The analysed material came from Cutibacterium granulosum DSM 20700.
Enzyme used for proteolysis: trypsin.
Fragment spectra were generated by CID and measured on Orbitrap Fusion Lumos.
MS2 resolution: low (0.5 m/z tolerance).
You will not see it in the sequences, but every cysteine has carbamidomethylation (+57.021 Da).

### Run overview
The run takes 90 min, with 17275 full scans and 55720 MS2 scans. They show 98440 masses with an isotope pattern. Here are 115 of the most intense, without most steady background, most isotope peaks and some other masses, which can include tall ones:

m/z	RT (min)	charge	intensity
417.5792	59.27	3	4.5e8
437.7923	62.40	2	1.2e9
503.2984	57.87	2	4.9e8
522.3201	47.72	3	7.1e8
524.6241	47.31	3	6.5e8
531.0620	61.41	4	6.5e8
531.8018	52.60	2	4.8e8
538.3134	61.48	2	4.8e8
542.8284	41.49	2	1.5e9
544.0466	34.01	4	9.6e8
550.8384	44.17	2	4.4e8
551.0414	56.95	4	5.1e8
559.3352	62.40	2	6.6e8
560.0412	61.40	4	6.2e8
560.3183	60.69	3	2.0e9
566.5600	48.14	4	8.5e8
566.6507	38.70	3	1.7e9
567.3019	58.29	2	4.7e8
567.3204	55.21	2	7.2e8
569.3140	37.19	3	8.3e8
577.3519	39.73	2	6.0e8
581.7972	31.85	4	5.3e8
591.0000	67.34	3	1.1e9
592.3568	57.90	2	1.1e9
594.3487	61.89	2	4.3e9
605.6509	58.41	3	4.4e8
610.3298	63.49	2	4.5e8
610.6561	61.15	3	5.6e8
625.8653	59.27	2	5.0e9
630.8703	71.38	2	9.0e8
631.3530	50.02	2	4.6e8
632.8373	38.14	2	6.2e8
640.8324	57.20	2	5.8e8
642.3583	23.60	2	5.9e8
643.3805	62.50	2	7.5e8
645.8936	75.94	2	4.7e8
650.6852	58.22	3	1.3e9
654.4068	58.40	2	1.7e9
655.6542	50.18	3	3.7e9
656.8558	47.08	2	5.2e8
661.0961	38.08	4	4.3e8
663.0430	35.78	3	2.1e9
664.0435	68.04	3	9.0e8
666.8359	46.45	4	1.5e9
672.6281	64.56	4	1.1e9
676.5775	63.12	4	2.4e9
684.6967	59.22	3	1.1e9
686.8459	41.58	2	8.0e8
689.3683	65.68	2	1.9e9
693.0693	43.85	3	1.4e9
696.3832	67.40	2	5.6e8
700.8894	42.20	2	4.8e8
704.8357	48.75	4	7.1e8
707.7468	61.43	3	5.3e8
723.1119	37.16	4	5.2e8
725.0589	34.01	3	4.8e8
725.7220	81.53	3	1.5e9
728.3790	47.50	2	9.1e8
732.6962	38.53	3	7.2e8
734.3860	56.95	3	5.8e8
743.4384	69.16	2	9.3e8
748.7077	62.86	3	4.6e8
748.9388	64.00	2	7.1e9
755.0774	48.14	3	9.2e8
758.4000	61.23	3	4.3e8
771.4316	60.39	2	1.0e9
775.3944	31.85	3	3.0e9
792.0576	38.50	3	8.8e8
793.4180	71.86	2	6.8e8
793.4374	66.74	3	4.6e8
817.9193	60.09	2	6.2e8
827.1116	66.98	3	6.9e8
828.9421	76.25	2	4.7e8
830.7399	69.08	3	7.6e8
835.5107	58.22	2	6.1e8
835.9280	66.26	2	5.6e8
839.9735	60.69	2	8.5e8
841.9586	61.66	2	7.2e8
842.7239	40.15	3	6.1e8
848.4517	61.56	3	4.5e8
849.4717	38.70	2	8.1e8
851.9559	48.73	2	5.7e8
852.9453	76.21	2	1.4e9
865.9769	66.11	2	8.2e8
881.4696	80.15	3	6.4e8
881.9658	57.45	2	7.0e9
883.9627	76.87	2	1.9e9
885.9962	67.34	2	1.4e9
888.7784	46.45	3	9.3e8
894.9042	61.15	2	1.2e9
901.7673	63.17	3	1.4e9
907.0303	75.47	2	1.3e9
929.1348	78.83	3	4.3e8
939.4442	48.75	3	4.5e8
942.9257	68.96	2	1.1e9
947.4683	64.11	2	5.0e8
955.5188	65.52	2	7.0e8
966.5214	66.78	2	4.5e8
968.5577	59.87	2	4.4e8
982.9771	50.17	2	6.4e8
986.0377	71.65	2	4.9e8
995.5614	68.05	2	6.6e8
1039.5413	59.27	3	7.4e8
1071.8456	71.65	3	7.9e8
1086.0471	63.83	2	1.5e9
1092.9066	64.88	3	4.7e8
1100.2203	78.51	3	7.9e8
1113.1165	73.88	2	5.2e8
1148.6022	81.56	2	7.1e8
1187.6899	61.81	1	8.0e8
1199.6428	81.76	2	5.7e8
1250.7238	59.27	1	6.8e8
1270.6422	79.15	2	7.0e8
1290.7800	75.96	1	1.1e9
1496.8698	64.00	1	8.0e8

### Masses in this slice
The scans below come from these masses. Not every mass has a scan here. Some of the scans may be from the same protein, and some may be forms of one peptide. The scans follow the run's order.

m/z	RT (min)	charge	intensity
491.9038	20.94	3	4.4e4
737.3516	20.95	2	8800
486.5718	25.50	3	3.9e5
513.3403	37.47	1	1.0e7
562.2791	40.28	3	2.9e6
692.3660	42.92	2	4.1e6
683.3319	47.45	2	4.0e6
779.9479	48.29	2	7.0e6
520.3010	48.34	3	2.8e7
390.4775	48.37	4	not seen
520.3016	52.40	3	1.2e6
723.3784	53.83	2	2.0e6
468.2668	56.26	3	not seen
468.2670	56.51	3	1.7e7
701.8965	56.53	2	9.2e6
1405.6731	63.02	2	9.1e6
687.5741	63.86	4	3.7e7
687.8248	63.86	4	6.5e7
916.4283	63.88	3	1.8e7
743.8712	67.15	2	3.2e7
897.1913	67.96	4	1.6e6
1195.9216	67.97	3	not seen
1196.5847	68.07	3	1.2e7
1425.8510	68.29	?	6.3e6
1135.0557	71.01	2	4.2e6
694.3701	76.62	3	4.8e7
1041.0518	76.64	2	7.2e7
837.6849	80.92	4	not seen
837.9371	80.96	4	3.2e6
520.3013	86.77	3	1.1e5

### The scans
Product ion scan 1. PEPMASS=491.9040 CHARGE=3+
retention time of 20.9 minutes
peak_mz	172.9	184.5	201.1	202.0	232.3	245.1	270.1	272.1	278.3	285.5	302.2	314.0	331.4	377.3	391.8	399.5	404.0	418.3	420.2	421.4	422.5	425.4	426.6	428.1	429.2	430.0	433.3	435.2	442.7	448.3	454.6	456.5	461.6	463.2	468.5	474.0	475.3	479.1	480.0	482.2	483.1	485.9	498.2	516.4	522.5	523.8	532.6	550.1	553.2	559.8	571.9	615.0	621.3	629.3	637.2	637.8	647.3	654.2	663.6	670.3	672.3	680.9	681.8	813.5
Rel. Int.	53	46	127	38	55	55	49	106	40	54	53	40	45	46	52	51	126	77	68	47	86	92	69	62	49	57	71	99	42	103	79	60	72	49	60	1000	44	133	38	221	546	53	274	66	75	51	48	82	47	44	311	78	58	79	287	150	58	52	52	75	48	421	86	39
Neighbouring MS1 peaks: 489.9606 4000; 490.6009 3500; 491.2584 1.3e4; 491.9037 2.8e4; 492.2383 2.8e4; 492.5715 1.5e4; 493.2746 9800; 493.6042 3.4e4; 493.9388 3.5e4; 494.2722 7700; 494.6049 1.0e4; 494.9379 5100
Candidate peptides: {"ISMM(ox)AAANSTHAPR": 0.95}
Peak identities: 201.1 -> b2, 272.1 -> y2, 404.0 -> b8(2+), 425.4 -> y12(3+), 479.1 -> b4, 480.0 -> b4 isotope, 498.2 -> y10(2+) or b10(2+), 550.1 -> b5, 571.9 -> y11(2+), 621.3 -> b6, 637.2 -> y12(2+), 680.9 -> y13(2+)

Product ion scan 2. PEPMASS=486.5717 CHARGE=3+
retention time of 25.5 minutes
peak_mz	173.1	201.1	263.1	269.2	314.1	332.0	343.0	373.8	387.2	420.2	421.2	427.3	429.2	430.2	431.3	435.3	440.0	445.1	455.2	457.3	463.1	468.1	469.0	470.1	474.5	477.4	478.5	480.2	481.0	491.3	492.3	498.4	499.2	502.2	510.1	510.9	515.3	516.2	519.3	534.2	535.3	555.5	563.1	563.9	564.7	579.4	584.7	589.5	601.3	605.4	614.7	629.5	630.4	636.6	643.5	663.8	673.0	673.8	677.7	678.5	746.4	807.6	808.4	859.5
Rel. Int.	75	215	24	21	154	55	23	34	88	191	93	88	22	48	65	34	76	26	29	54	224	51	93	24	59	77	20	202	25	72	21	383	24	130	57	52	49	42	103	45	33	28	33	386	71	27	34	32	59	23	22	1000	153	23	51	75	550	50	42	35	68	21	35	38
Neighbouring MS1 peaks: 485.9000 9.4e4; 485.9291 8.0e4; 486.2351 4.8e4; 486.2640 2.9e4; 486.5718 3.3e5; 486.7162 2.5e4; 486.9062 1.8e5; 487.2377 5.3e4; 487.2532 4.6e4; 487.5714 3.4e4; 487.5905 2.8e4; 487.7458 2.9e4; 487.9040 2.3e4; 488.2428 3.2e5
Against scan 1, the neutral mass is about 16.00 Da lighter. The peaks in common include scan 1's b2. Shifted by that mass, divided by the ion's charge: that scan's b5 to 534.2, b6 to 605.4, y11(2+) to 563.9, y12(2+) to 629.5, y12(3+) to 420.2.
Candidate peptides: {"ISMMAAANSTHAPR": 0.99}
Peak identities: 173.1 -> a2, 201.1 -> b2, 314.1 -> b3-18, 420.2 -> y12(3+), 427.3 -> y8(2+), 463.1 -> b4 or y9(2+), 480.2 -> y4, 498.4 -> y10(2+), 534.2 -> b5, 563.9 -> y11(2+), 605.4 -> b6, 629.5 -> y12(2+), 673.0 -> y13(2+)

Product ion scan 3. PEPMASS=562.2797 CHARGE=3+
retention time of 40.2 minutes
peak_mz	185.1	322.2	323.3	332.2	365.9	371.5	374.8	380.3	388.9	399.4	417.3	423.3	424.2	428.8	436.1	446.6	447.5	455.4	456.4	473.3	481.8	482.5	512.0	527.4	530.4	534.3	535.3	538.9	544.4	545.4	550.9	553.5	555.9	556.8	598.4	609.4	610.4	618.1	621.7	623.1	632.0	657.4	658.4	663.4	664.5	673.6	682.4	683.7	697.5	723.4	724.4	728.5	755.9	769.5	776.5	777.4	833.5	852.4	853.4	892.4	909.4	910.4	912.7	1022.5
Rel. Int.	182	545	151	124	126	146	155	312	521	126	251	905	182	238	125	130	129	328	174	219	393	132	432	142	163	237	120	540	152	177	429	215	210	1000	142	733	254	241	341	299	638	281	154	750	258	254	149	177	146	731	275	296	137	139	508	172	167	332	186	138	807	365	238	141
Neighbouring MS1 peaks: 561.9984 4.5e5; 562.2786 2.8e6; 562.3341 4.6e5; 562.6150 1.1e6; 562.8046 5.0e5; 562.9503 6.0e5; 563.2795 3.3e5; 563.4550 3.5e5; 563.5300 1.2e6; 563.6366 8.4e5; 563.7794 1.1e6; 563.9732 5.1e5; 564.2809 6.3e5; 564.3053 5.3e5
Candidate peptides: {"YRGSAQLGENWTFR": 0.99}
Peak identities: 322.2 -> y2, 332.2 -> b6(2+), 388.9 -> b7(2+), 417.3 -> b8(2+), 423.3 -> y3, 424.2 -> y3 isotope, 455.4 -> y7(2+), 481.8 -> b9(2+), 512.0 -> y8(2+), 538.9 -> b10(2+), 609.4 -> y4, 610.4 -> y4 isotope, 632.0 -> b11(2+), 663.4 -> b6, 664.5 -> b6 isotope, 682.4 -> b12(2+), 683.7 -> y12(2+), 723.4 -> y5, 724.4 -> y5 isotope, 755.9 -> b13(2+), 776.5 -> b7, 777.4 -> b7 isotope, 833.5 -> b8, 852.4 -> y6, 853.4 -> y6 isotope, 892.4 -> y7-17, 909.4 -> y7, 910.4 -> y7 isotope, 1022.5 -> y8

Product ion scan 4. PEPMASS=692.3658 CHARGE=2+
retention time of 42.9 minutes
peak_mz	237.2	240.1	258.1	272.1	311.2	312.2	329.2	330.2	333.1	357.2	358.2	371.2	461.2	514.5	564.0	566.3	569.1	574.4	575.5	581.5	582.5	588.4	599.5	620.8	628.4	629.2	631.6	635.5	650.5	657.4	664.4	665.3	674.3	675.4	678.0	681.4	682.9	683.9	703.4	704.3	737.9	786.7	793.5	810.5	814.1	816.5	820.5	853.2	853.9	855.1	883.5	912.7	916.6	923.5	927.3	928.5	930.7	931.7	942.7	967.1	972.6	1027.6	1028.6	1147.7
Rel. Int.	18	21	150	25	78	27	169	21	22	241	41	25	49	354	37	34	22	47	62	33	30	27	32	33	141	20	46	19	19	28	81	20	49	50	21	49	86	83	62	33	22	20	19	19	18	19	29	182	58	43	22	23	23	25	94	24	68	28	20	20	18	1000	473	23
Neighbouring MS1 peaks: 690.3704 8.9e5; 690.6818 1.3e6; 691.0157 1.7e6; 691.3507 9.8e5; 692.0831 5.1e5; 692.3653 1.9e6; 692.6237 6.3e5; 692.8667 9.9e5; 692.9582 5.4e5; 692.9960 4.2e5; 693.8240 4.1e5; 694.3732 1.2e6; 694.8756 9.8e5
Candidate peptides: {"ADAVPNLEIQTGR": 0.99}
Peak identities: 240.1 -> b3-18, 258.1 -> b3, 329.2 -> a4, 333.1 -> y3, 357.2 -> b4, 358.2 -> b4 isotope, 461.2 -> y4, 514.5 -> y9(2+), 564.0 -> y10(2+), 574.4 -> y5, 599.5 -> y11(2+), 664.4 -> b7-17, 665.3 -> b7-17 isotope, 681.4 -> b7, 703.4 -> y6, 704.3 -> y6 isotope, 793.5 -> b8-17, 810.5 -> b8, 923.5 -> b9, 1027.6 -> y9, 1028.6 -> y9 isotope

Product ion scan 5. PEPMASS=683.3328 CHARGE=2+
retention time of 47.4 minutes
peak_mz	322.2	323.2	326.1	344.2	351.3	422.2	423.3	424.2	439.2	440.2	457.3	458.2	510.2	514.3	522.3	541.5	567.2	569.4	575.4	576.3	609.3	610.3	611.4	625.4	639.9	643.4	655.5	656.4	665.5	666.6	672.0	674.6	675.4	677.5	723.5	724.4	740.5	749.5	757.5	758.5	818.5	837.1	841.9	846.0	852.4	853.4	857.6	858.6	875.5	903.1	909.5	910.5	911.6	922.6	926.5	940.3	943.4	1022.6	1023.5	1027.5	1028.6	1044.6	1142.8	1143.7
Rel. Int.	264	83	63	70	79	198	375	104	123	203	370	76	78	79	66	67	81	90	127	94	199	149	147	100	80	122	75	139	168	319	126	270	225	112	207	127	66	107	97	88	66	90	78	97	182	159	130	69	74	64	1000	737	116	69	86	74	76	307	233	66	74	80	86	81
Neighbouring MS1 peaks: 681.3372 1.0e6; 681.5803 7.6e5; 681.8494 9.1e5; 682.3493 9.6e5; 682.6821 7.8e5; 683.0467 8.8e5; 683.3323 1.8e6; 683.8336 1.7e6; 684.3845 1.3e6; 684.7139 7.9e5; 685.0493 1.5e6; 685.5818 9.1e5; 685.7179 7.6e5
Against scan 3, the neutral mass is about 319.17 Da lighter. The peaks in common include scan 3's y2, y3, y4, y5, y6, y7 and y8. Moved by the same mass: that scan's b6 to 344.2 (b4 here), b7 to 457.3 (b5 here), b8 to 514.3 (b6 here).
Candidate peptides: {"GSAQLGENWTFR": 0.99}
Peak identities: 322.2 -> y2, 326.1 -> b4-18, 344.2 -> b4, 423.3 -> y3, 424.2 -> y3 isotope, 439.2 -> b5-18, 440.2 -> b5-17, 457.3 -> b5, 458.2 -> b5 isotope, 514.3 -> b6, 609.3 -> y4, 625.4 -> b7-18, 643.4 -> b7, 674.6 -> parent-18(2+), 723.5 -> y5, 724.4 -> y5 isotope, 740.5 -> b8-17, 757.5 -> b8, 852.4 -> y6, 909.5 -> y7, 910.5 -> y7 isotope, 926.5 -> b9-17, 943.4 -> b9, 1022.6 -> y8, 1023.5 -> y8 isotope, 1027.5 -> b10-17, 1044.6 -> b10

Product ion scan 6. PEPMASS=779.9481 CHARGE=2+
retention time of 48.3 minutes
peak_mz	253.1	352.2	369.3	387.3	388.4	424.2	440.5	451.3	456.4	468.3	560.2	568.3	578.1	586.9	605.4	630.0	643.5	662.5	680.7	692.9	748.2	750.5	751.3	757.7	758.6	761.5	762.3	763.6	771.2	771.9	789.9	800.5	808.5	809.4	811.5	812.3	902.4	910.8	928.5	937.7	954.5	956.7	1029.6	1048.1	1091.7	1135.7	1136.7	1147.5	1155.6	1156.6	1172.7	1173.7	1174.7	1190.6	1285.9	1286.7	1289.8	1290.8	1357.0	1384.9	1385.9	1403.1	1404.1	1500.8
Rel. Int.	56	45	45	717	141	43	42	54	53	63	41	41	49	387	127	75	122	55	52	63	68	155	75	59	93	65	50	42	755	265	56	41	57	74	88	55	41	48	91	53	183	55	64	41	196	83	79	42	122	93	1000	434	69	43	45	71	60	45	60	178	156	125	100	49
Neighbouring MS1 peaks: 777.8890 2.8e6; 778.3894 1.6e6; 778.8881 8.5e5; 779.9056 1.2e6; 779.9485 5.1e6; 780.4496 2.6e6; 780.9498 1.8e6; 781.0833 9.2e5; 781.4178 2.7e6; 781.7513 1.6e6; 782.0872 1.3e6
Candidate peptides: {"RLVVHGFFTDIVR": 0.99}
Peak identities: 352.2 -> b3-17, 387.3 -> y3, 388.4 -> y3 isotope, 451.3 -> b4-17, 468.3 -> b4, 586.9 -> b10(2+) or y10-18(2+), 605.4 -> b5, 643.5 -> b11(2+), 662.5 -> b6, 750.5 -> y6, 751.3 -> y6 isotope, 771.2 -> parent-18(2+), 954.5 -> y8, 956.7 -> b8, 1029.6 -> a9, 1091.7 -> y9, 1155.6 -> b10-17, 1156.6 -> b10-17 isotope, 1172.7 -> b10, 1173.7 -> b10 isotope, 1190.6 -> y10, 1285.9 -> b11, 1289.8 -> y11, 1290.8 -> y11 isotope, 1384.9 -> b12

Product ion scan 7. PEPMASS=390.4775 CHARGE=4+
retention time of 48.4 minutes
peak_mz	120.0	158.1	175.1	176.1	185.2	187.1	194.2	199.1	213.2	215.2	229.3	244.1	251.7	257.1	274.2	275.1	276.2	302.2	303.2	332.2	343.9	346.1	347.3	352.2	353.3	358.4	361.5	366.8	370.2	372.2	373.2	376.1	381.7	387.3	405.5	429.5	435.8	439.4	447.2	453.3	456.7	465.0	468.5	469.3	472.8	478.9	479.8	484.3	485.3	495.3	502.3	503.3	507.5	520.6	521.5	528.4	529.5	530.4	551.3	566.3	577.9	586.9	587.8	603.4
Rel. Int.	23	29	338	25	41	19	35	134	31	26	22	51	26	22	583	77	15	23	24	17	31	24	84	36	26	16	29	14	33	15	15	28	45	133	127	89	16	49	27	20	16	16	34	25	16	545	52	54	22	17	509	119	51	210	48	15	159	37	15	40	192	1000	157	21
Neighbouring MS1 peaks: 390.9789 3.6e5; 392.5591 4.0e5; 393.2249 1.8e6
Candidate peptides: {"RLVVHGFFTDIVR": 0.99}
Peak identities: 120.0 -> imm(F), 175.1 -> y1, 274.2 -> y2, 387.3 -> y3, 405.5 -> b7(2+), 429.5 -> b11(3+), 478.9 -> b8(2+), 502.3 -> y4, 503.3 -> y4 isotope, 520.6 -> b9-18(2+), 529.5 -> b9(2+), 577.9 -> b10-18(2+), 586.9 -> b10(2+), 603.4 -> y5

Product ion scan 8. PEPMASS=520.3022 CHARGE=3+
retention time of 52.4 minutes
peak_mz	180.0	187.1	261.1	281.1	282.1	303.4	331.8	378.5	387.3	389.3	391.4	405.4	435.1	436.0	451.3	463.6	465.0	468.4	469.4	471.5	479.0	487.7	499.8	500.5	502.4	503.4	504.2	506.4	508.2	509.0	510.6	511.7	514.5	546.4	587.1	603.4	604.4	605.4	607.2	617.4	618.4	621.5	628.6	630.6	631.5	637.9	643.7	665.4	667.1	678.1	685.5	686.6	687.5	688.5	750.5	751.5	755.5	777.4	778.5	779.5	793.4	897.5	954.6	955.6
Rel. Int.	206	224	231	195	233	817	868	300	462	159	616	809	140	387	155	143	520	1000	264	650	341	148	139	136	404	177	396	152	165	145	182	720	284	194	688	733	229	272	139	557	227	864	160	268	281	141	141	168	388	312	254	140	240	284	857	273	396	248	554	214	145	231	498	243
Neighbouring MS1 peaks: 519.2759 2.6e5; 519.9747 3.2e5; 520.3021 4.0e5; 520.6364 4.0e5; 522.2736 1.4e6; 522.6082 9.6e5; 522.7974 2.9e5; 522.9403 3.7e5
Same neutral mass as scan 6, in a different charge state, but 4 min later. Recurring here: scan 6's b4, b5, b11(2+), y3, y6 and y8.
Candidate peptides: {"RLVVHGFFTDIVR": 0.99}
Peak identities: 303.4 -> b5(2+), 331.8 -> b6(2+), 387.3 -> y3, 405.4 -> b7(2+), 468.4 -> b4, 469.4 -> b4 isotope, 479.0 -> b8(2+), 502.4 -> y4, 503.4 -> y4 isotope, 514.5 -> parent-18(3+), 546.4 -> y9(2+), 587.1 -> b10(2+), 603.4 -> y5, 604.4 -> y5 isotope, 605.4 -> b5, 643.7 -> b11(2+), 750.5 -> y6, 751.5 -> y6 isotope, 897.5 -> y7, 954.6 -> y8, 955.6 -> y8 isotope

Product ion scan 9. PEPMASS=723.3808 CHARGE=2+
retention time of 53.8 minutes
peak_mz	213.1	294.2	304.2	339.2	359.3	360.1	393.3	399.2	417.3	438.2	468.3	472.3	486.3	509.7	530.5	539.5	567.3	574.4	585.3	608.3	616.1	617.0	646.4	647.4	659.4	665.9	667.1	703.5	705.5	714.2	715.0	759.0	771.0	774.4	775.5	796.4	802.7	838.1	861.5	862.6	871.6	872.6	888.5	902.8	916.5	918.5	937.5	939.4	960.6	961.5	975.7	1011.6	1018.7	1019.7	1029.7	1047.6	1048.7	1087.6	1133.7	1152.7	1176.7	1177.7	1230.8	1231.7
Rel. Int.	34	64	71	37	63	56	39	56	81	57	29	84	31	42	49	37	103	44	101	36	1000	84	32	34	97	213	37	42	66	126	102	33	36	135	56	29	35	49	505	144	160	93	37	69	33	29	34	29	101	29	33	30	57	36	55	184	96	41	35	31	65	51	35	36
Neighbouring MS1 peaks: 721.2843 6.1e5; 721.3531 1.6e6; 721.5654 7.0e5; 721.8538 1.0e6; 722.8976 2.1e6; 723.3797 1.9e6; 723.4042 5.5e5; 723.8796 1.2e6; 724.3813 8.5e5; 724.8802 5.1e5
Candidate peptides: {"IGVESVSDELIER": 0.99}
Peak identities: 304.2 -> y2, 399.2 -> b4, 417.3 -> y3, 468.3 -> b5-18, 486.3 -> b5, 530.5 -> y4, 567.3 -> b6-18, 585.3 -> b6, 659.4 -> y5, 714.2 -> parent-18(2+), 774.4 -> y6, 775.5 -> y6 isotope, 861.5 -> y7, 862.6 -> y7 isotope, 888.5 -> a9, 916.5 -> b9, 960.6 -> y8, 961.5 -> y8 isotope, 1011.6 -> b10-18, 1047.6 -> y9, 1048.7 -> y9 isotope, 1176.7 -> y10, 1177.7 -> y10 isotope

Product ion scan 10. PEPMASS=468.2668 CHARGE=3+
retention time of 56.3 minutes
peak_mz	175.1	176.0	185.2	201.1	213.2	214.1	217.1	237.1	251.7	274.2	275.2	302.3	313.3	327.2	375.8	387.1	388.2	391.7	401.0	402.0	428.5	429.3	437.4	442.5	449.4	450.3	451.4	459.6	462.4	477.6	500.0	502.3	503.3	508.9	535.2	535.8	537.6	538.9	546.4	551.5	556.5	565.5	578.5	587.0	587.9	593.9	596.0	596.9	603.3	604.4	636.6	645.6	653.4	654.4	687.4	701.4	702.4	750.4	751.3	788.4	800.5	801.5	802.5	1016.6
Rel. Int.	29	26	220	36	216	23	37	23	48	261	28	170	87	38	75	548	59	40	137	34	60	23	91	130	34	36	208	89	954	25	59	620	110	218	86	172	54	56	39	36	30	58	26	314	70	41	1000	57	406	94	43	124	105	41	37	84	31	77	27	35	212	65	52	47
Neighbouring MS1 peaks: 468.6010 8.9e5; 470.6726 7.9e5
Against scan 7, this peptide measures about 156.10 Da lighter. Recurring here: that scan's y1, y2, y3, y4 and y5. Shifted by that mass, divided by the ion's charge: that scan's b7(2+) to 327.2 (b6(2+) here), b8(2+) to 401.0 (b7(2+) here), b9(2+) to 451.4 (b8(2+) here), b10(2+) to 508.9 (b9(2+) here).
Candidate peptides: {"LVVHGFFTDIVR": 0.99}
Peak identities: 175.1 -> y1, 185.2 -> a2, 213.2 -> b2, 251.7 -> y4(2+), 274.2 -> y2, 302.3 -> y5(2+), 327.2 -> b6(2+), 375.8 -> y6(2+), 387.1 -> y3, 388.2 -> y3 isotope, 401.0 -> b7(2+), 442.5 -> b8-18(2+), 451.4 -> b8(2+), 462.4 -> parent-18(3+), 502.3 -> y4, 503.3 -> y4 isotope, 508.9 -> b9(2+), 546.4 -> y9(2+), 565.5 -> b10(2+), 587.0 -> y10-18(2+), 596.0 -> y10(2+), 603.3 -> y5, 604.4 -> y5 isotope, 645.6 -> y11(2+), 653.4 -> b6, 654.4 -> b6 isotope, 750.4 -> y6, 751.3 -> y6 isotope, 800.5 -> b7, 801.5 -> b7 isotope, 1016.6 -> b9

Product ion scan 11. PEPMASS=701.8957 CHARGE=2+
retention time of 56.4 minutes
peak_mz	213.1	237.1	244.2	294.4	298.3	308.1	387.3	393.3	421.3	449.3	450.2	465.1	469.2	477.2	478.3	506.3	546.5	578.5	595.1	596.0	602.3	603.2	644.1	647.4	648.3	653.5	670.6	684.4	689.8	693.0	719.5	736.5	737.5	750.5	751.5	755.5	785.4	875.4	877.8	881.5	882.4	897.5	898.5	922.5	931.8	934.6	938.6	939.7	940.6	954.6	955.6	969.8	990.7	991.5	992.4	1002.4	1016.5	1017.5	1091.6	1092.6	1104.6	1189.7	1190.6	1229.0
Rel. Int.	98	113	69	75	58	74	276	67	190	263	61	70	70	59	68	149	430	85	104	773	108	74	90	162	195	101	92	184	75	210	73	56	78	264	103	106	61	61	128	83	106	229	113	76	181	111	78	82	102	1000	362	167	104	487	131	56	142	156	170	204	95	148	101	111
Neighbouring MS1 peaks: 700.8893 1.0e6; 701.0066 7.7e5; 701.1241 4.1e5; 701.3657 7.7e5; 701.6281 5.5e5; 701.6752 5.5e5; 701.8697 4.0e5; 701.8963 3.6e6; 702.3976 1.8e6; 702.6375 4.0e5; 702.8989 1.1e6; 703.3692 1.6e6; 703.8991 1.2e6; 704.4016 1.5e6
The same neutral mass as scan 10, at another charge and at about the same time. The peaks in common include scan 10's b2, b6, b9, y3, y6, y9(2+) and y10(2+).
Candidate peptides: {"LVVHGFFTDIVR": 0.99}
Peak identities: 213.1 -> b2, 294.4 -> b3-18, 387.3 -> y3, 421.3 -> a4, 449.3 -> b4, 450.2 -> b4 isotope, 506.3 -> b5, 546.5 -> y9(2+), 596.0 -> y10(2+), 653.5 -> b6, 693.0 -> parent-18(2+), 750.5 -> y6, 751.5 -> y6 isotope, 897.5 -> y7, 898.5 -> y7 isotope, 954.6 -> y8, 955.6 -> y8 isotope, 1016.5 -> b9, 1091.6 -> y9, 1190.6 -> y10

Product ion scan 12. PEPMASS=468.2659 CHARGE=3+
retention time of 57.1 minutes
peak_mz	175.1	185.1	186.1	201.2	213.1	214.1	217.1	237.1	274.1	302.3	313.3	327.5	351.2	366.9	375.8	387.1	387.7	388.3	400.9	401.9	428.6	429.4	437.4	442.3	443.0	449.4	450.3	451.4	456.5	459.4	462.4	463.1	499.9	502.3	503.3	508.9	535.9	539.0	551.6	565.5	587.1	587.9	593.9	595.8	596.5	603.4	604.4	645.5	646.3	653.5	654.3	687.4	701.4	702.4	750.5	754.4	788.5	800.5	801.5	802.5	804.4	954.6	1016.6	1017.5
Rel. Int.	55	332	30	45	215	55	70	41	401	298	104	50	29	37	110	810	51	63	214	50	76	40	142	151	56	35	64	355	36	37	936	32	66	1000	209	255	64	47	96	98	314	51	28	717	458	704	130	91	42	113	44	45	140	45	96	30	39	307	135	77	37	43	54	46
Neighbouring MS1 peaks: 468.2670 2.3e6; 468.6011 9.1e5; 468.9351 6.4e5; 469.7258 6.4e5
The same neutral mass as scan 11, at another charge. Shared peaks include that scan's b2, b6, b9, y3, y6, y8 and y10(2+).
Candidate peptides: {"LVVHGFFTDIVR": 0.99}
Peak identities: 175.1 -> y1, 185.1 -> a2, 213.1 -> b2, 274.1 -> y2, 302.3 -> y5(2+), 375.8 -> y6(2+), 387.1 -> y3, 400.9 -> b7(2+), 442.3 -> b8-18(2+), 451.4 -> b8(2+), 462.4 -> parent-18(3+), 502.3 -> y4, 503.3 -> y4 isotope, 508.9 -> b9(2+), 565.5 -> b10(2+), 595.8 -> y10(2+), 603.4 -> y5, 604.4 -> y5 isotope, 645.5 -> y11(2+), 653.5 -> b6, 654.3 -> b6 isotope, 750.5 -> y6, 800.5 -> b7, 801.5 -> b7 isotope, 954.6 -> y8, 1016.6 -> b9

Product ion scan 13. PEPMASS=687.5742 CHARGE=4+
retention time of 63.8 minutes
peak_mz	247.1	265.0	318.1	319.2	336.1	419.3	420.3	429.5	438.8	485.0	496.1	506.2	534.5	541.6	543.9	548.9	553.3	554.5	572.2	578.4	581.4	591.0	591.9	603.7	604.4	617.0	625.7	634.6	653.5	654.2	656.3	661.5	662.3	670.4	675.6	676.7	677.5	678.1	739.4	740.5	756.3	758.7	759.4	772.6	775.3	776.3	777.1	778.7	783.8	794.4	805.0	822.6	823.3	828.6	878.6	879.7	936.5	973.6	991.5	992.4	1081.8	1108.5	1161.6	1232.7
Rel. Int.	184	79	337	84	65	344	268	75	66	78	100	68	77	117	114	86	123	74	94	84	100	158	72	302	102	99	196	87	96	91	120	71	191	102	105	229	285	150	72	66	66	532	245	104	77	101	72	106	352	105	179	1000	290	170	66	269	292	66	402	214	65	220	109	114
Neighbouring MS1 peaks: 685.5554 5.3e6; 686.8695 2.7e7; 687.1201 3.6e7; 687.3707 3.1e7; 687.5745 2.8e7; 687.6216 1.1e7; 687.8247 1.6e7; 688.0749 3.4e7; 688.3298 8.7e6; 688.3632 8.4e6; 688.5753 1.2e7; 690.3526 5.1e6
Candidate peptides: {"YTAPGGDLTDLGAYFVDADQHVEHR": 0.99}
Peak identities: 247.1 -> b2-18, 265.0 -> b2, 318.1 -> b3-18, 336.1 -> b3, 438.8 -> b9(2+), 506.2 -> y12(3+), 548.9 -> y14(3+), 581.4 -> b12(2+), 603.7 -> y10(2+), 617.0 -> b13(2+), 662.3 -> b7, 677.5 -> y5, 758.7 -> y12(2+), 775.3 -> b8, 805.0 -> y22(3+), 822.6 -> y14(2+), 828.6 -> y23(3+), 936.5 -> y16(2+), 991.5 -> y8 or b10, 1161.6 -> b12, 1232.7 -> b13

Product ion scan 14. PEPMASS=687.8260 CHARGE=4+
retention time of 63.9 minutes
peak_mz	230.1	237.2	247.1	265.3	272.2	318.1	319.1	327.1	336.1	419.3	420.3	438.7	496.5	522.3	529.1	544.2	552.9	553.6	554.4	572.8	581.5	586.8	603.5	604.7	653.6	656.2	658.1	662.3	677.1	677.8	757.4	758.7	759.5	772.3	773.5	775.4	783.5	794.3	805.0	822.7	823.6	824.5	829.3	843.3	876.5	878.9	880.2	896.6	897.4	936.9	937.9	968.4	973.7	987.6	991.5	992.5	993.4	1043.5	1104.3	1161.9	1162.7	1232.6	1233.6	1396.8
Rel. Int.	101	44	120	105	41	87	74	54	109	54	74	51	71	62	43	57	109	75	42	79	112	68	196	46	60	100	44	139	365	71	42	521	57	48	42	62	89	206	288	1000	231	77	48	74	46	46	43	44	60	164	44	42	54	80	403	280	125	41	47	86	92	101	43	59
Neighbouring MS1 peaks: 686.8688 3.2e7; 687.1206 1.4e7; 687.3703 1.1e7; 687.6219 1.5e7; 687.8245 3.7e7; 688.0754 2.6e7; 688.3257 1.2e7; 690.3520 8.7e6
Candidate peptides: {"YTAPGGDLTDLGAYFVDADQHVEHR at M+1": 0.60, "YTAPGGDLTDLGAYFVDADQ(deam)HVEHR": 0.35}
Peak identities for the leading candidate: 247.1 -> b2-18, 265.3 -> b2, 318.1 -> b3-18, 336.1 -> b3, 522.3 -> y4-18, 552.9 -> b11(2+), 581.5 -> b12(2+), 603.5 -> y10(2+), 662.3 -> b7, 677.1 -> y11(2+), 757.4 -> b8-18, 758.7 -> y12(2+), 775.4 -> b8, 794.3 -> y13(2+), 805.0 -> y22(3+), 822.7 -> y14(2+), 876.5 -> b9, 991.5 -> y8 or b10, 1043.5 -> y18(2+), 1232.6 -> b13, 1233.6 -> b13 isotope

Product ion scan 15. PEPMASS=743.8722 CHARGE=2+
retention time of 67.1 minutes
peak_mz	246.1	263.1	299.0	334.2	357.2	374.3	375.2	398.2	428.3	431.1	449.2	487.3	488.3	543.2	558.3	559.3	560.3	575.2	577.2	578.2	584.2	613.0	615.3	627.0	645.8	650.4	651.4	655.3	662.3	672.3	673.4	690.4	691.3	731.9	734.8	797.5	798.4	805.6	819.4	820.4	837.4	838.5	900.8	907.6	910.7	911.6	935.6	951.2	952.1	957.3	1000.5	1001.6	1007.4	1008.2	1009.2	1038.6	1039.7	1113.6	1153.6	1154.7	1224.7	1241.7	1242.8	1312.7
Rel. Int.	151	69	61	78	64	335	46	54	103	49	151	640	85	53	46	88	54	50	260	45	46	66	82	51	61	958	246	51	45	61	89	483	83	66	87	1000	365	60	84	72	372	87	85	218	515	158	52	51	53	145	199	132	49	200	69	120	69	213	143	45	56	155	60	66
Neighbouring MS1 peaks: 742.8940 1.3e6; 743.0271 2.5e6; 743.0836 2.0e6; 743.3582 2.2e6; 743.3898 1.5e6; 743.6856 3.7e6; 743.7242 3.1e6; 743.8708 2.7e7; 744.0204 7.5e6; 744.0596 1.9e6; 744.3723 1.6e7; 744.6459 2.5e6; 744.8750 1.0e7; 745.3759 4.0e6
Candidate peptides: {"FDADQLFYLQAR": 0.99}
Peak identities: 246.1 -> y2, 263.1 -> b2, 334.2 -> b3, 357.2 -> y3-17, 374.3 -> y3, 375.2 -> y3 isotope, 431.1 -> b4-18, 449.2 -> b4, 487.3 -> y4, 488.3 -> y4 isotope, 559.3 -> b5-18, 577.2 -> b5, 578.2 -> b5 isotope, 613.0 -> y10(2+), 650.4 -> y5, 651.4 -> y5 isotope, 672.3 -> b6-18, 673.4 -> b6-17, 690.4 -> b6, 691.3 -> b6 isotope, 734.8 -> parent-18(2+), 797.5 -> y6, 798.4 -> y6 isotope, 819.4 -> b7-18, 837.4 -> b7, 838.5 -> b7 isotope, 910.7 -> y7, 911.6 -> y7 isotope, 1000.5 -> b8, 1001.6 -> b8 isotope, 1038.6 -> y8, 1039.7 -> y8 isotope, 1113.6 -> b9, 1153.6 -> y9, 1154.7 -> y9 isotope, 1241.7 -> b10, 1242.8 -> b10 isotope, 1312.7 -> b11

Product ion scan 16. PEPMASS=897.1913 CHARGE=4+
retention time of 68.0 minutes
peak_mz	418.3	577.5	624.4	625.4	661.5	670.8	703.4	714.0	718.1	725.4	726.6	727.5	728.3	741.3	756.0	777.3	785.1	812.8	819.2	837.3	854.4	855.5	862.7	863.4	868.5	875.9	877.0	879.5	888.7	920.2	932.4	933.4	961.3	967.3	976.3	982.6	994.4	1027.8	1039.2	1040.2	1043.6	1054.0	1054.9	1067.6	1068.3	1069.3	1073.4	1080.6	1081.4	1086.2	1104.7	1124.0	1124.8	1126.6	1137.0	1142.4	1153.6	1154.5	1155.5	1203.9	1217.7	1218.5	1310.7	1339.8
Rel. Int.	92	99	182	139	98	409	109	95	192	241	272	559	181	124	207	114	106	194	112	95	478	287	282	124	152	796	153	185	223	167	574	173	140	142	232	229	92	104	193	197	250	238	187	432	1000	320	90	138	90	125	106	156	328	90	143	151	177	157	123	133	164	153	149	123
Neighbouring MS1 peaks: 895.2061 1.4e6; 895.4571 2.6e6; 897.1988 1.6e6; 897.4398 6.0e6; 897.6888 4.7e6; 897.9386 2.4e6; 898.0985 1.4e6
Candidate peptides: {"GCLQGQDAHSVWIGDVLIRPTAEDIETFESNK": 0.99}
Peak identities: 577.5 -> b11(2+), 624.4 -> y5, 725.4 -> y6, 741.3 -> b7-18 or y13(2+), 854.4 -> y7, 855.5 -> y7 isotope, 862.7 -> b16(2+), 875.9 -> y15(2+), 932.4 -> y16(2+), 967.3 -> b9 or y8, 1039.2 -> y18(2+), 1067.6 -> y19(2+), 1086.2 -> y29(3+), 1124.0 -> y20(2+) or y30(3+), 1153.6 -> b11, 1154.5 -> b11 isotope, 1339.8 -> b12

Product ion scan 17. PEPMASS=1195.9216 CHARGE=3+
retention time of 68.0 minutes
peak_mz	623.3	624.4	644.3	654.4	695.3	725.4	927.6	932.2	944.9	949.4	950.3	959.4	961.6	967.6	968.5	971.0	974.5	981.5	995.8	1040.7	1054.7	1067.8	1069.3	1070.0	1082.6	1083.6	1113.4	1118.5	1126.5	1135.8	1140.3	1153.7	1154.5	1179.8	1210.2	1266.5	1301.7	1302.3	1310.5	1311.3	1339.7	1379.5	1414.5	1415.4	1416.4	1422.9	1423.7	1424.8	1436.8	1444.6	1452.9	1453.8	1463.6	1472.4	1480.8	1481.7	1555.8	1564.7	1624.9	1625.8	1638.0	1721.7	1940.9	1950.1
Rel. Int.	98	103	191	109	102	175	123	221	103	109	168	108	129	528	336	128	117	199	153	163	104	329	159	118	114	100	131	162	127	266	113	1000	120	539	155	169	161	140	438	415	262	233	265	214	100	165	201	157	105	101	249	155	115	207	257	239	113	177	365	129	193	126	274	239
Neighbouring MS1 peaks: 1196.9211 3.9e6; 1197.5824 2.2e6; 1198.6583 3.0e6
Same neutral mass as scan 16, at another charge and at about the same time. Shared peaks include scan 16's b11, b12, y5, y6, y16(2+) and y19(2+).
Candidate peptides: {"GCLQGQDAHSVWIGDVLIRPTAEDIETFESNK": 0.99}
Peak identities: 624.4 -> y5, 644.3 -> b6, 725.4 -> y6, 932.2 -> y16(2+), 967.6 -> y8 or b9, 1054.7 -> b10, 1067.8 -> y19(2+), 1082.6 -> y9, 1083.6 -> y9 isotope, 1153.7 -> b11, 1154.5 -> b11 isotope, 1310.5 -> y23(2+) or b24(2+), 1339.7 -> b12, 1414.5 -> y25(2+), 1452.9 -> b13, 1453.8 -> b13 isotope, 1480.8 -> y13, 1481.7 -> y13 isotope, 1564.7 -> y28(2+), 1624.9 -> b15, 1625.8 -> b15 isotope, 1950.1 -> b18

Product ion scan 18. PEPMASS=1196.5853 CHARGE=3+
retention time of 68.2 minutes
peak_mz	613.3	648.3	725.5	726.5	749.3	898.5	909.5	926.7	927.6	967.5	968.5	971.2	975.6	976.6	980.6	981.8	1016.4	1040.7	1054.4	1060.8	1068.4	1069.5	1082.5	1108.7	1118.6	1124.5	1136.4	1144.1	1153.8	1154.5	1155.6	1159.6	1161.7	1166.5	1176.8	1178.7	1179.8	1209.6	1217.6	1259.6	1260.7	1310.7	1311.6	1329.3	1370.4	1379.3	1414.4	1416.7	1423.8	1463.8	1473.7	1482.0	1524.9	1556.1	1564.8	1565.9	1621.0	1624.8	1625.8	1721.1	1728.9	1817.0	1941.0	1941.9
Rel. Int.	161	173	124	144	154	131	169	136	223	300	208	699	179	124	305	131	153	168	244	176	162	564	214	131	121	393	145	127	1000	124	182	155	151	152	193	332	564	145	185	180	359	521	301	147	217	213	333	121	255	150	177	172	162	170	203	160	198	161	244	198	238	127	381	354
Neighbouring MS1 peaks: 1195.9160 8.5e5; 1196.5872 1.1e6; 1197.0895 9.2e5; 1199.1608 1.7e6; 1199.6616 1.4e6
Candidate peptides: {"GCLQGQDAHSVWIGDVLIRPTAEDIETFESN(deam)K at M+1": 0.85, "none of these": 0.15}
Peak identities: 726.5 -> y6, 967.5 -> b9, 975.6 -> b18(2+), 1054.4 -> b10, 1068.4 -> y19(2+), 1124.5 -> y20(2+), 1153.8 -> b11, 1217.6 -> y21(2+), 1370.4 -> y24-18(2+), 1379.3 -> y24(2+), 1482.0 -> b27(2+), 1564.8 -> y28(2+), 1624.8 -> b15, 1721.1 -> b31(2+)

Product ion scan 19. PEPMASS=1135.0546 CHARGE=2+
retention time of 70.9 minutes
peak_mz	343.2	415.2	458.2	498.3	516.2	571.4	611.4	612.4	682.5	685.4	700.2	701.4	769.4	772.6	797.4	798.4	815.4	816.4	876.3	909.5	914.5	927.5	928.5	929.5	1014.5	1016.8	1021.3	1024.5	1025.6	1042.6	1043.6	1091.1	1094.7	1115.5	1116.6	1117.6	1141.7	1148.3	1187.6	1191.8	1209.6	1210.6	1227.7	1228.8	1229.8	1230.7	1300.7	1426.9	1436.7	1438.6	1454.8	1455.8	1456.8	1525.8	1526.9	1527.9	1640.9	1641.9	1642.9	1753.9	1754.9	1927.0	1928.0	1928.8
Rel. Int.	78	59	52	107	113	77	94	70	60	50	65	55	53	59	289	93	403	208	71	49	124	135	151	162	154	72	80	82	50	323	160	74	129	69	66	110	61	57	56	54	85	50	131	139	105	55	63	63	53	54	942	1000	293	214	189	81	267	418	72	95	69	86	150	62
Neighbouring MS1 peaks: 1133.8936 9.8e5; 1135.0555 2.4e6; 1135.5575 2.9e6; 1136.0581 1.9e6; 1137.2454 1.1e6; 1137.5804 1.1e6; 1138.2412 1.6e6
Candidate peptides: {"LDWTIDAPESVQVDELDPAR": 0.99}
Peak identities: 343.2 -> y3, 415.2 -> b3, 458.2 -> y4, 498.3 -> b4-18, 516.2 -> b4, 571.4 -> y5, 611.4 -> b5-18, 682.5 -> y6-18, 700.2 -> y6, 797.4 -> b7-18 or y7-18, 815.4 -> y7 or b7, 914.5 -> y8, 1021.3 -> y18(2+), 1024.5 -> y9-18 or b9-17, 1042.6 -> y9, 1043.6 -> y9 isotope, 1141.7 -> y10, 1209.6 -> b11-18, 1227.7 -> b11, 1228.8 -> y11, 1229.8 -> y11 isotope, 1426.9 -> a13, 1454.8 -> y13, 1455.8 -> y13 isotope, 1525.8 -> y14, 1526.9 -> y14 isotope, 1640.9 -> y15, 1753.9 -> y16, 1754.9 -> y16 isotope, 1927.0 -> b17

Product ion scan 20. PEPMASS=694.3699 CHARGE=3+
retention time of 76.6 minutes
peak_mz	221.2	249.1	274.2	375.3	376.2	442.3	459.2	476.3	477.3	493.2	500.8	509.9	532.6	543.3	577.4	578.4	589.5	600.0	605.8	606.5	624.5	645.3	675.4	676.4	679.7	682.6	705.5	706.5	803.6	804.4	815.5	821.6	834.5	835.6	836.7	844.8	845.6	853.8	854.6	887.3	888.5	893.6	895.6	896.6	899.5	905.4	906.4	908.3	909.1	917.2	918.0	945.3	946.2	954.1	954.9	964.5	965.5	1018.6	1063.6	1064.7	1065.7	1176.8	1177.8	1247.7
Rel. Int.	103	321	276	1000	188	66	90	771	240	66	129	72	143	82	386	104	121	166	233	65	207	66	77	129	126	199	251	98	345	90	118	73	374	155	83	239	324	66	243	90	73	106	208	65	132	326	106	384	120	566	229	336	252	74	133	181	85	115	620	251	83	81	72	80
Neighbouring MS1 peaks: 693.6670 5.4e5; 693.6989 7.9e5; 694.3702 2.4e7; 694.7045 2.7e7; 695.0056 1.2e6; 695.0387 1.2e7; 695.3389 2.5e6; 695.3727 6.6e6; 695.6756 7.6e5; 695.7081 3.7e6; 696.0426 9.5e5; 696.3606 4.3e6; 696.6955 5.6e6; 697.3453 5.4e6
Candidate peptides: {"FTPISEFAAVLAEQTTTVR": 0.99}
Peak identities: 221.2 -> a2, 249.1 -> b2, 274.2 -> y2, 375.3 -> y3, 376.2 -> y3 isotope, 442.3 -> b4-17, 459.2 -> b4, 476.3 -> y4, 477.3 -> y4 isotope, 500.8 -> y9-18(2+), 509.9 -> y9(2+), 532.6 -> b10(2+), 577.4 -> y5, 578.4 -> y5 isotope, 624.5 -> b12(2+), 675.4 -> b6, 705.5 -> y6, 706.5 -> y6 isotope, 803.6 -> b15(2+), 834.5 -> y7, 835.6 -> y7 isotope, 853.8 -> b16(2+), 893.6 -> b8, 895.6 -> b17-18(2+), 905.4 -> y8, 906.4 -> y8 isotope, 917.2 -> y17(2+), 945.3 -> b18-18(2+), 954.1 -> b18(2+), 964.5 -> b9, 965.5 -> b9 isotope, 1018.6 -> y9, 1063.6 -> b10, 1064.7 -> b10 isotope, 1176.8 -> b11, 1177.8 -> b11 isotope, 1247.7 -> b12

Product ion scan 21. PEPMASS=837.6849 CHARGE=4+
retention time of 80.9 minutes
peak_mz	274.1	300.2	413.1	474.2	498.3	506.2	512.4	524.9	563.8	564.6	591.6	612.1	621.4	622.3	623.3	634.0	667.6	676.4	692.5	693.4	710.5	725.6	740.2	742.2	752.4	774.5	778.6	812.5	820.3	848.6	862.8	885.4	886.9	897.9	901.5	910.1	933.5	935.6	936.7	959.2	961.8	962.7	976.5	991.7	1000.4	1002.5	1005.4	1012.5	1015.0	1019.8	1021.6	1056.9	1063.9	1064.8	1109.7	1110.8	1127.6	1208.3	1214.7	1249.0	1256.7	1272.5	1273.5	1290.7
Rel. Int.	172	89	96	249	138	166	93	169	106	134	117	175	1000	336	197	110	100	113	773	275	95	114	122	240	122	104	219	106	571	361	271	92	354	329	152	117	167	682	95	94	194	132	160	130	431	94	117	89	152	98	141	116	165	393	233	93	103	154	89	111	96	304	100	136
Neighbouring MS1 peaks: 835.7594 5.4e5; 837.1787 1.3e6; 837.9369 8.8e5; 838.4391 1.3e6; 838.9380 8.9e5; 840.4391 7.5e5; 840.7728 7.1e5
Candidate peptides: {"VADGAHVVVLFIQEWEADAVHGAQIAFEIGR": 0.90}
Peak identities: 474.2 -> y4, 621.4 -> y5, 622.3 -> y5 isotope, 692.5 -> y6, 693.4 -> y6 isotope, 740.2 -> b14(2+), 848.6 -> b9, 897.9 -> b16(2+), 910.1 -> b26(3+), 935.6 -> y17(2+), 1000.4 -> y18(2+), 1208.3 -> b23(2+), 1272.5 -> b24(2+)

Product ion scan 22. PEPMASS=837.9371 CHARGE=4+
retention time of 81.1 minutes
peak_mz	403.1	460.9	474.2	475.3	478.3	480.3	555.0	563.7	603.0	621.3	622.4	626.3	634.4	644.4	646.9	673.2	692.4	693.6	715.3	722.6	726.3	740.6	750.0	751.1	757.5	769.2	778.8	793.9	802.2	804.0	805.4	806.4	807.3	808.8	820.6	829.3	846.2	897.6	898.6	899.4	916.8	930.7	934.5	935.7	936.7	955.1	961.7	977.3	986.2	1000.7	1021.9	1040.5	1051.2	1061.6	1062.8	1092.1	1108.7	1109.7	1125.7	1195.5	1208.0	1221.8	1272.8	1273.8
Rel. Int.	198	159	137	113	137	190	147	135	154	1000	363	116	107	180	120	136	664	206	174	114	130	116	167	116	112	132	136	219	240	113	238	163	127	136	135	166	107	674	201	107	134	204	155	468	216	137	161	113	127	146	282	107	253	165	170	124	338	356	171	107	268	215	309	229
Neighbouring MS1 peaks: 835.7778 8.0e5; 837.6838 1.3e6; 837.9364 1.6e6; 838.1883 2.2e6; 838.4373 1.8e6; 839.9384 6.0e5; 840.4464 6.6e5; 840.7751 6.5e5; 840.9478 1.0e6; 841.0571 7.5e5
Candidate peptides: {"VADGAHVVVLFIQEWEADAVHGAQIAFEIGR at M+1": 0.75, "VADGAHVVVLFIQEWEADAVHGAQ(deam)IAFEIGR": 0.10}
Peak identities for the leading candidate: 474.2 -> y4, 555.0 -> b11(2+), 621.3 -> y5, 622.4 -> y5 isotope, 692.4 -> y6, 693.6 -> y6 isotope, 805.4 -> y7, 897.6 -> b16(2+), 935.7 -> y17(2+), 961.7 -> b10, 1061.6 -> y10, 1108.7 -> b11, 1221.8 -> b12

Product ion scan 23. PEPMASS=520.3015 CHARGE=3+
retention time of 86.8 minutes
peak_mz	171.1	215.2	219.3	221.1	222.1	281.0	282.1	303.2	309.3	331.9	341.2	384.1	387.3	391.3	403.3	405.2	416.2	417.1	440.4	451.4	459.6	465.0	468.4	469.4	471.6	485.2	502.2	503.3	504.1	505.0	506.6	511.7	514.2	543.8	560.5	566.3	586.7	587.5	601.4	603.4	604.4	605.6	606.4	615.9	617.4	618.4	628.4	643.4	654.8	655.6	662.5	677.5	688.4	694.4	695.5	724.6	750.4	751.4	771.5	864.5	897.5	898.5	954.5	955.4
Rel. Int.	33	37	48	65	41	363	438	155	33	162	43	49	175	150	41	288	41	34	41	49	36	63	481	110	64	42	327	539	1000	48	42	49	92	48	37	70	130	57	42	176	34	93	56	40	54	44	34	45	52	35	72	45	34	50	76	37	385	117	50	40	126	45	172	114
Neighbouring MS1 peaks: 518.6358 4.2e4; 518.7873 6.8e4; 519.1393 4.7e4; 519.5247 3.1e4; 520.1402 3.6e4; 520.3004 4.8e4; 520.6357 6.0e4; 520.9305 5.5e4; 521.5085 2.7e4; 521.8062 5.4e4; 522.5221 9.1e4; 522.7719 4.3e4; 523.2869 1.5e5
Same neutral mass as scan 6, in a different charge state, but 38 min later. Shared peaks include scan 6's b5, b6, b11(2+), y3, y6 and y8.
Candidate peptides: {"RLVVHGFFTDIVR": 0.99}
Peak identities: 303.2 -> b5(2+), 331.9 -> b6(2+), 387.3 -> y3, 405.2 -> b7(2+), 451.4 -> b4-17, 468.4 -> b4 or y12(3+), 502.2 -> y4, 586.7 -> b10(2+) or y10-18(2+), 603.4 -> y5, 604.4 -> y5 isotope, 605.6 -> b5, 643.4 -> b11(2+), 662.5 -> b6, 750.4 -> y6, 751.4 -> y6 isotope, 897.5 -> y7, 898.5 -> y7 isotope, 954.5 -> y8, 955.4 -> y8 isotope

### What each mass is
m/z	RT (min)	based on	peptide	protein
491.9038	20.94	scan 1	ISMM(ox)AAANSTHAPR	ABC transporter permease (A0A9X5R1B4)
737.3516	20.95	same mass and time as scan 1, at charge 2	ISMM(ox)AAANSTHAPR	ABC transporter permease (A0A9X5R1B4)
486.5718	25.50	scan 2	ISMMAAANSTHAPR	ABC transporter permease (A0A9X5R1B4)
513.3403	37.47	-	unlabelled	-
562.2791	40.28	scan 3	YRGSAQLGENWTFR	ABC transporter permease (A0A9X5R1B4)
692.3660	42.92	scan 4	ADAVPNLEIQTGR	ABC transporter permease (A0A9X5R1B4)
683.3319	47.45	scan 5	GSAQLGENWTFR	ABC transporter permease (A0A9X5R1B4)
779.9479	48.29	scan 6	RLVVHGFFTDIVR	ABC transporter permease (A0A9X5R1B4)
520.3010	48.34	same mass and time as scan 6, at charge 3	RLVVHGFFTDIVR	ABC transporter permease (A0A9X5R1B4)
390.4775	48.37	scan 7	RLVVHGFFTDIVR	ABC transporter permease (A0A9X5R1B4)
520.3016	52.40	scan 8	RLVVHGFFTDIVR	ABC transporter permease (A0A9X5R1B4)
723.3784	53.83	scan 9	IGVESVSDELIER	ABC transporter permease (A0A9X5R1B4)
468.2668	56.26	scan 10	LVVHGFFTDIVR	ABC transporter permease (A0A9X5R1B4)
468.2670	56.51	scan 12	LVVHGFFTDIVR	ABC transporter permease (A0A9X5R1B4)
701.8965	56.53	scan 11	LVVHGFFTDIVR	ABC transporter permease (A0A9X5R1B4)
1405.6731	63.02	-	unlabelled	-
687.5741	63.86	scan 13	YTAPGGDLTDLGAYFVDADQHVEHR	ABC transporter permease (A0A9X5R1B4)
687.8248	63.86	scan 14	YTAPGGDLTDLGAYFVDADQHVEHR at M+1 (uncertain)	ABC transporter permease (A0A9X5R1B4)
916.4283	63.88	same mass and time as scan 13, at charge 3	YTAPGGDLTDLGAYFVDADQHVEHR	ABC transporter permease (A0A9X5R1B4)
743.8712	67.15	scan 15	FDADQLFYLQAR	ABC transporter permease (A0A9X5R1B4)
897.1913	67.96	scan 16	GCLQGQDAHSVWIGDVLIRPTAEDIETFESNK	ABC transporter permease (A0A9X5R1B4)
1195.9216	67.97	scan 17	GCLQGQDAHSVWIGDVLIRPTAEDIETFESNK	ABC transporter permease (A0A9X5R1B4)
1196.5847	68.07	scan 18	GCLQGQDAHSVWIGDVLIRPTAEDIETFESN(deam)K at M+1	ABC transporter permease (A0A9X5R1B4)
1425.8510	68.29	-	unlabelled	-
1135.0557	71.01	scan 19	LDWTIDAPESVQVDELDPAR	ABC transporter permease (A0A9X5R1B4)
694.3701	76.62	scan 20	FTPISEFAAVLAEQTTTVR	ABC transporter permease (A0A9X5R1B4)
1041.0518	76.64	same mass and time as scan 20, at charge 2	FTPISEFAAVLAEQTTTVR	ABC transporter permease (A0A9X5R1B4)
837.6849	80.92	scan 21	VADGAHVVVLFIQEWEADAVHGAQIAFEIGR	ABC transporter permease (A0A9X5R1B4)
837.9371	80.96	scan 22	VADGAHVVVLFIQEWEADAVHGAQIAFEIGR at M+1 (uncertain)	ABC transporter permease (A0A9X5R1B4)
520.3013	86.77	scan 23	RLVVHGFFTDIVR	ABC transporter permease (A0A9X5R1B4)

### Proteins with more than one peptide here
- Scans 1, 2, 3, 4, 5, 6, 7, 8, 9, 10, 11, 12, 13, 14, 15, 16, 17, 18, 19, 20, 21, 22 and 23: 13 peptides of ABC transporter permease (L860_05215, A0A9X5R1B4). These scans cover residues 11-49, 61-74, 121-165, 189-213, 231-262, 272-284, 297-308, 317-329 and 331-343 of its 367 residues.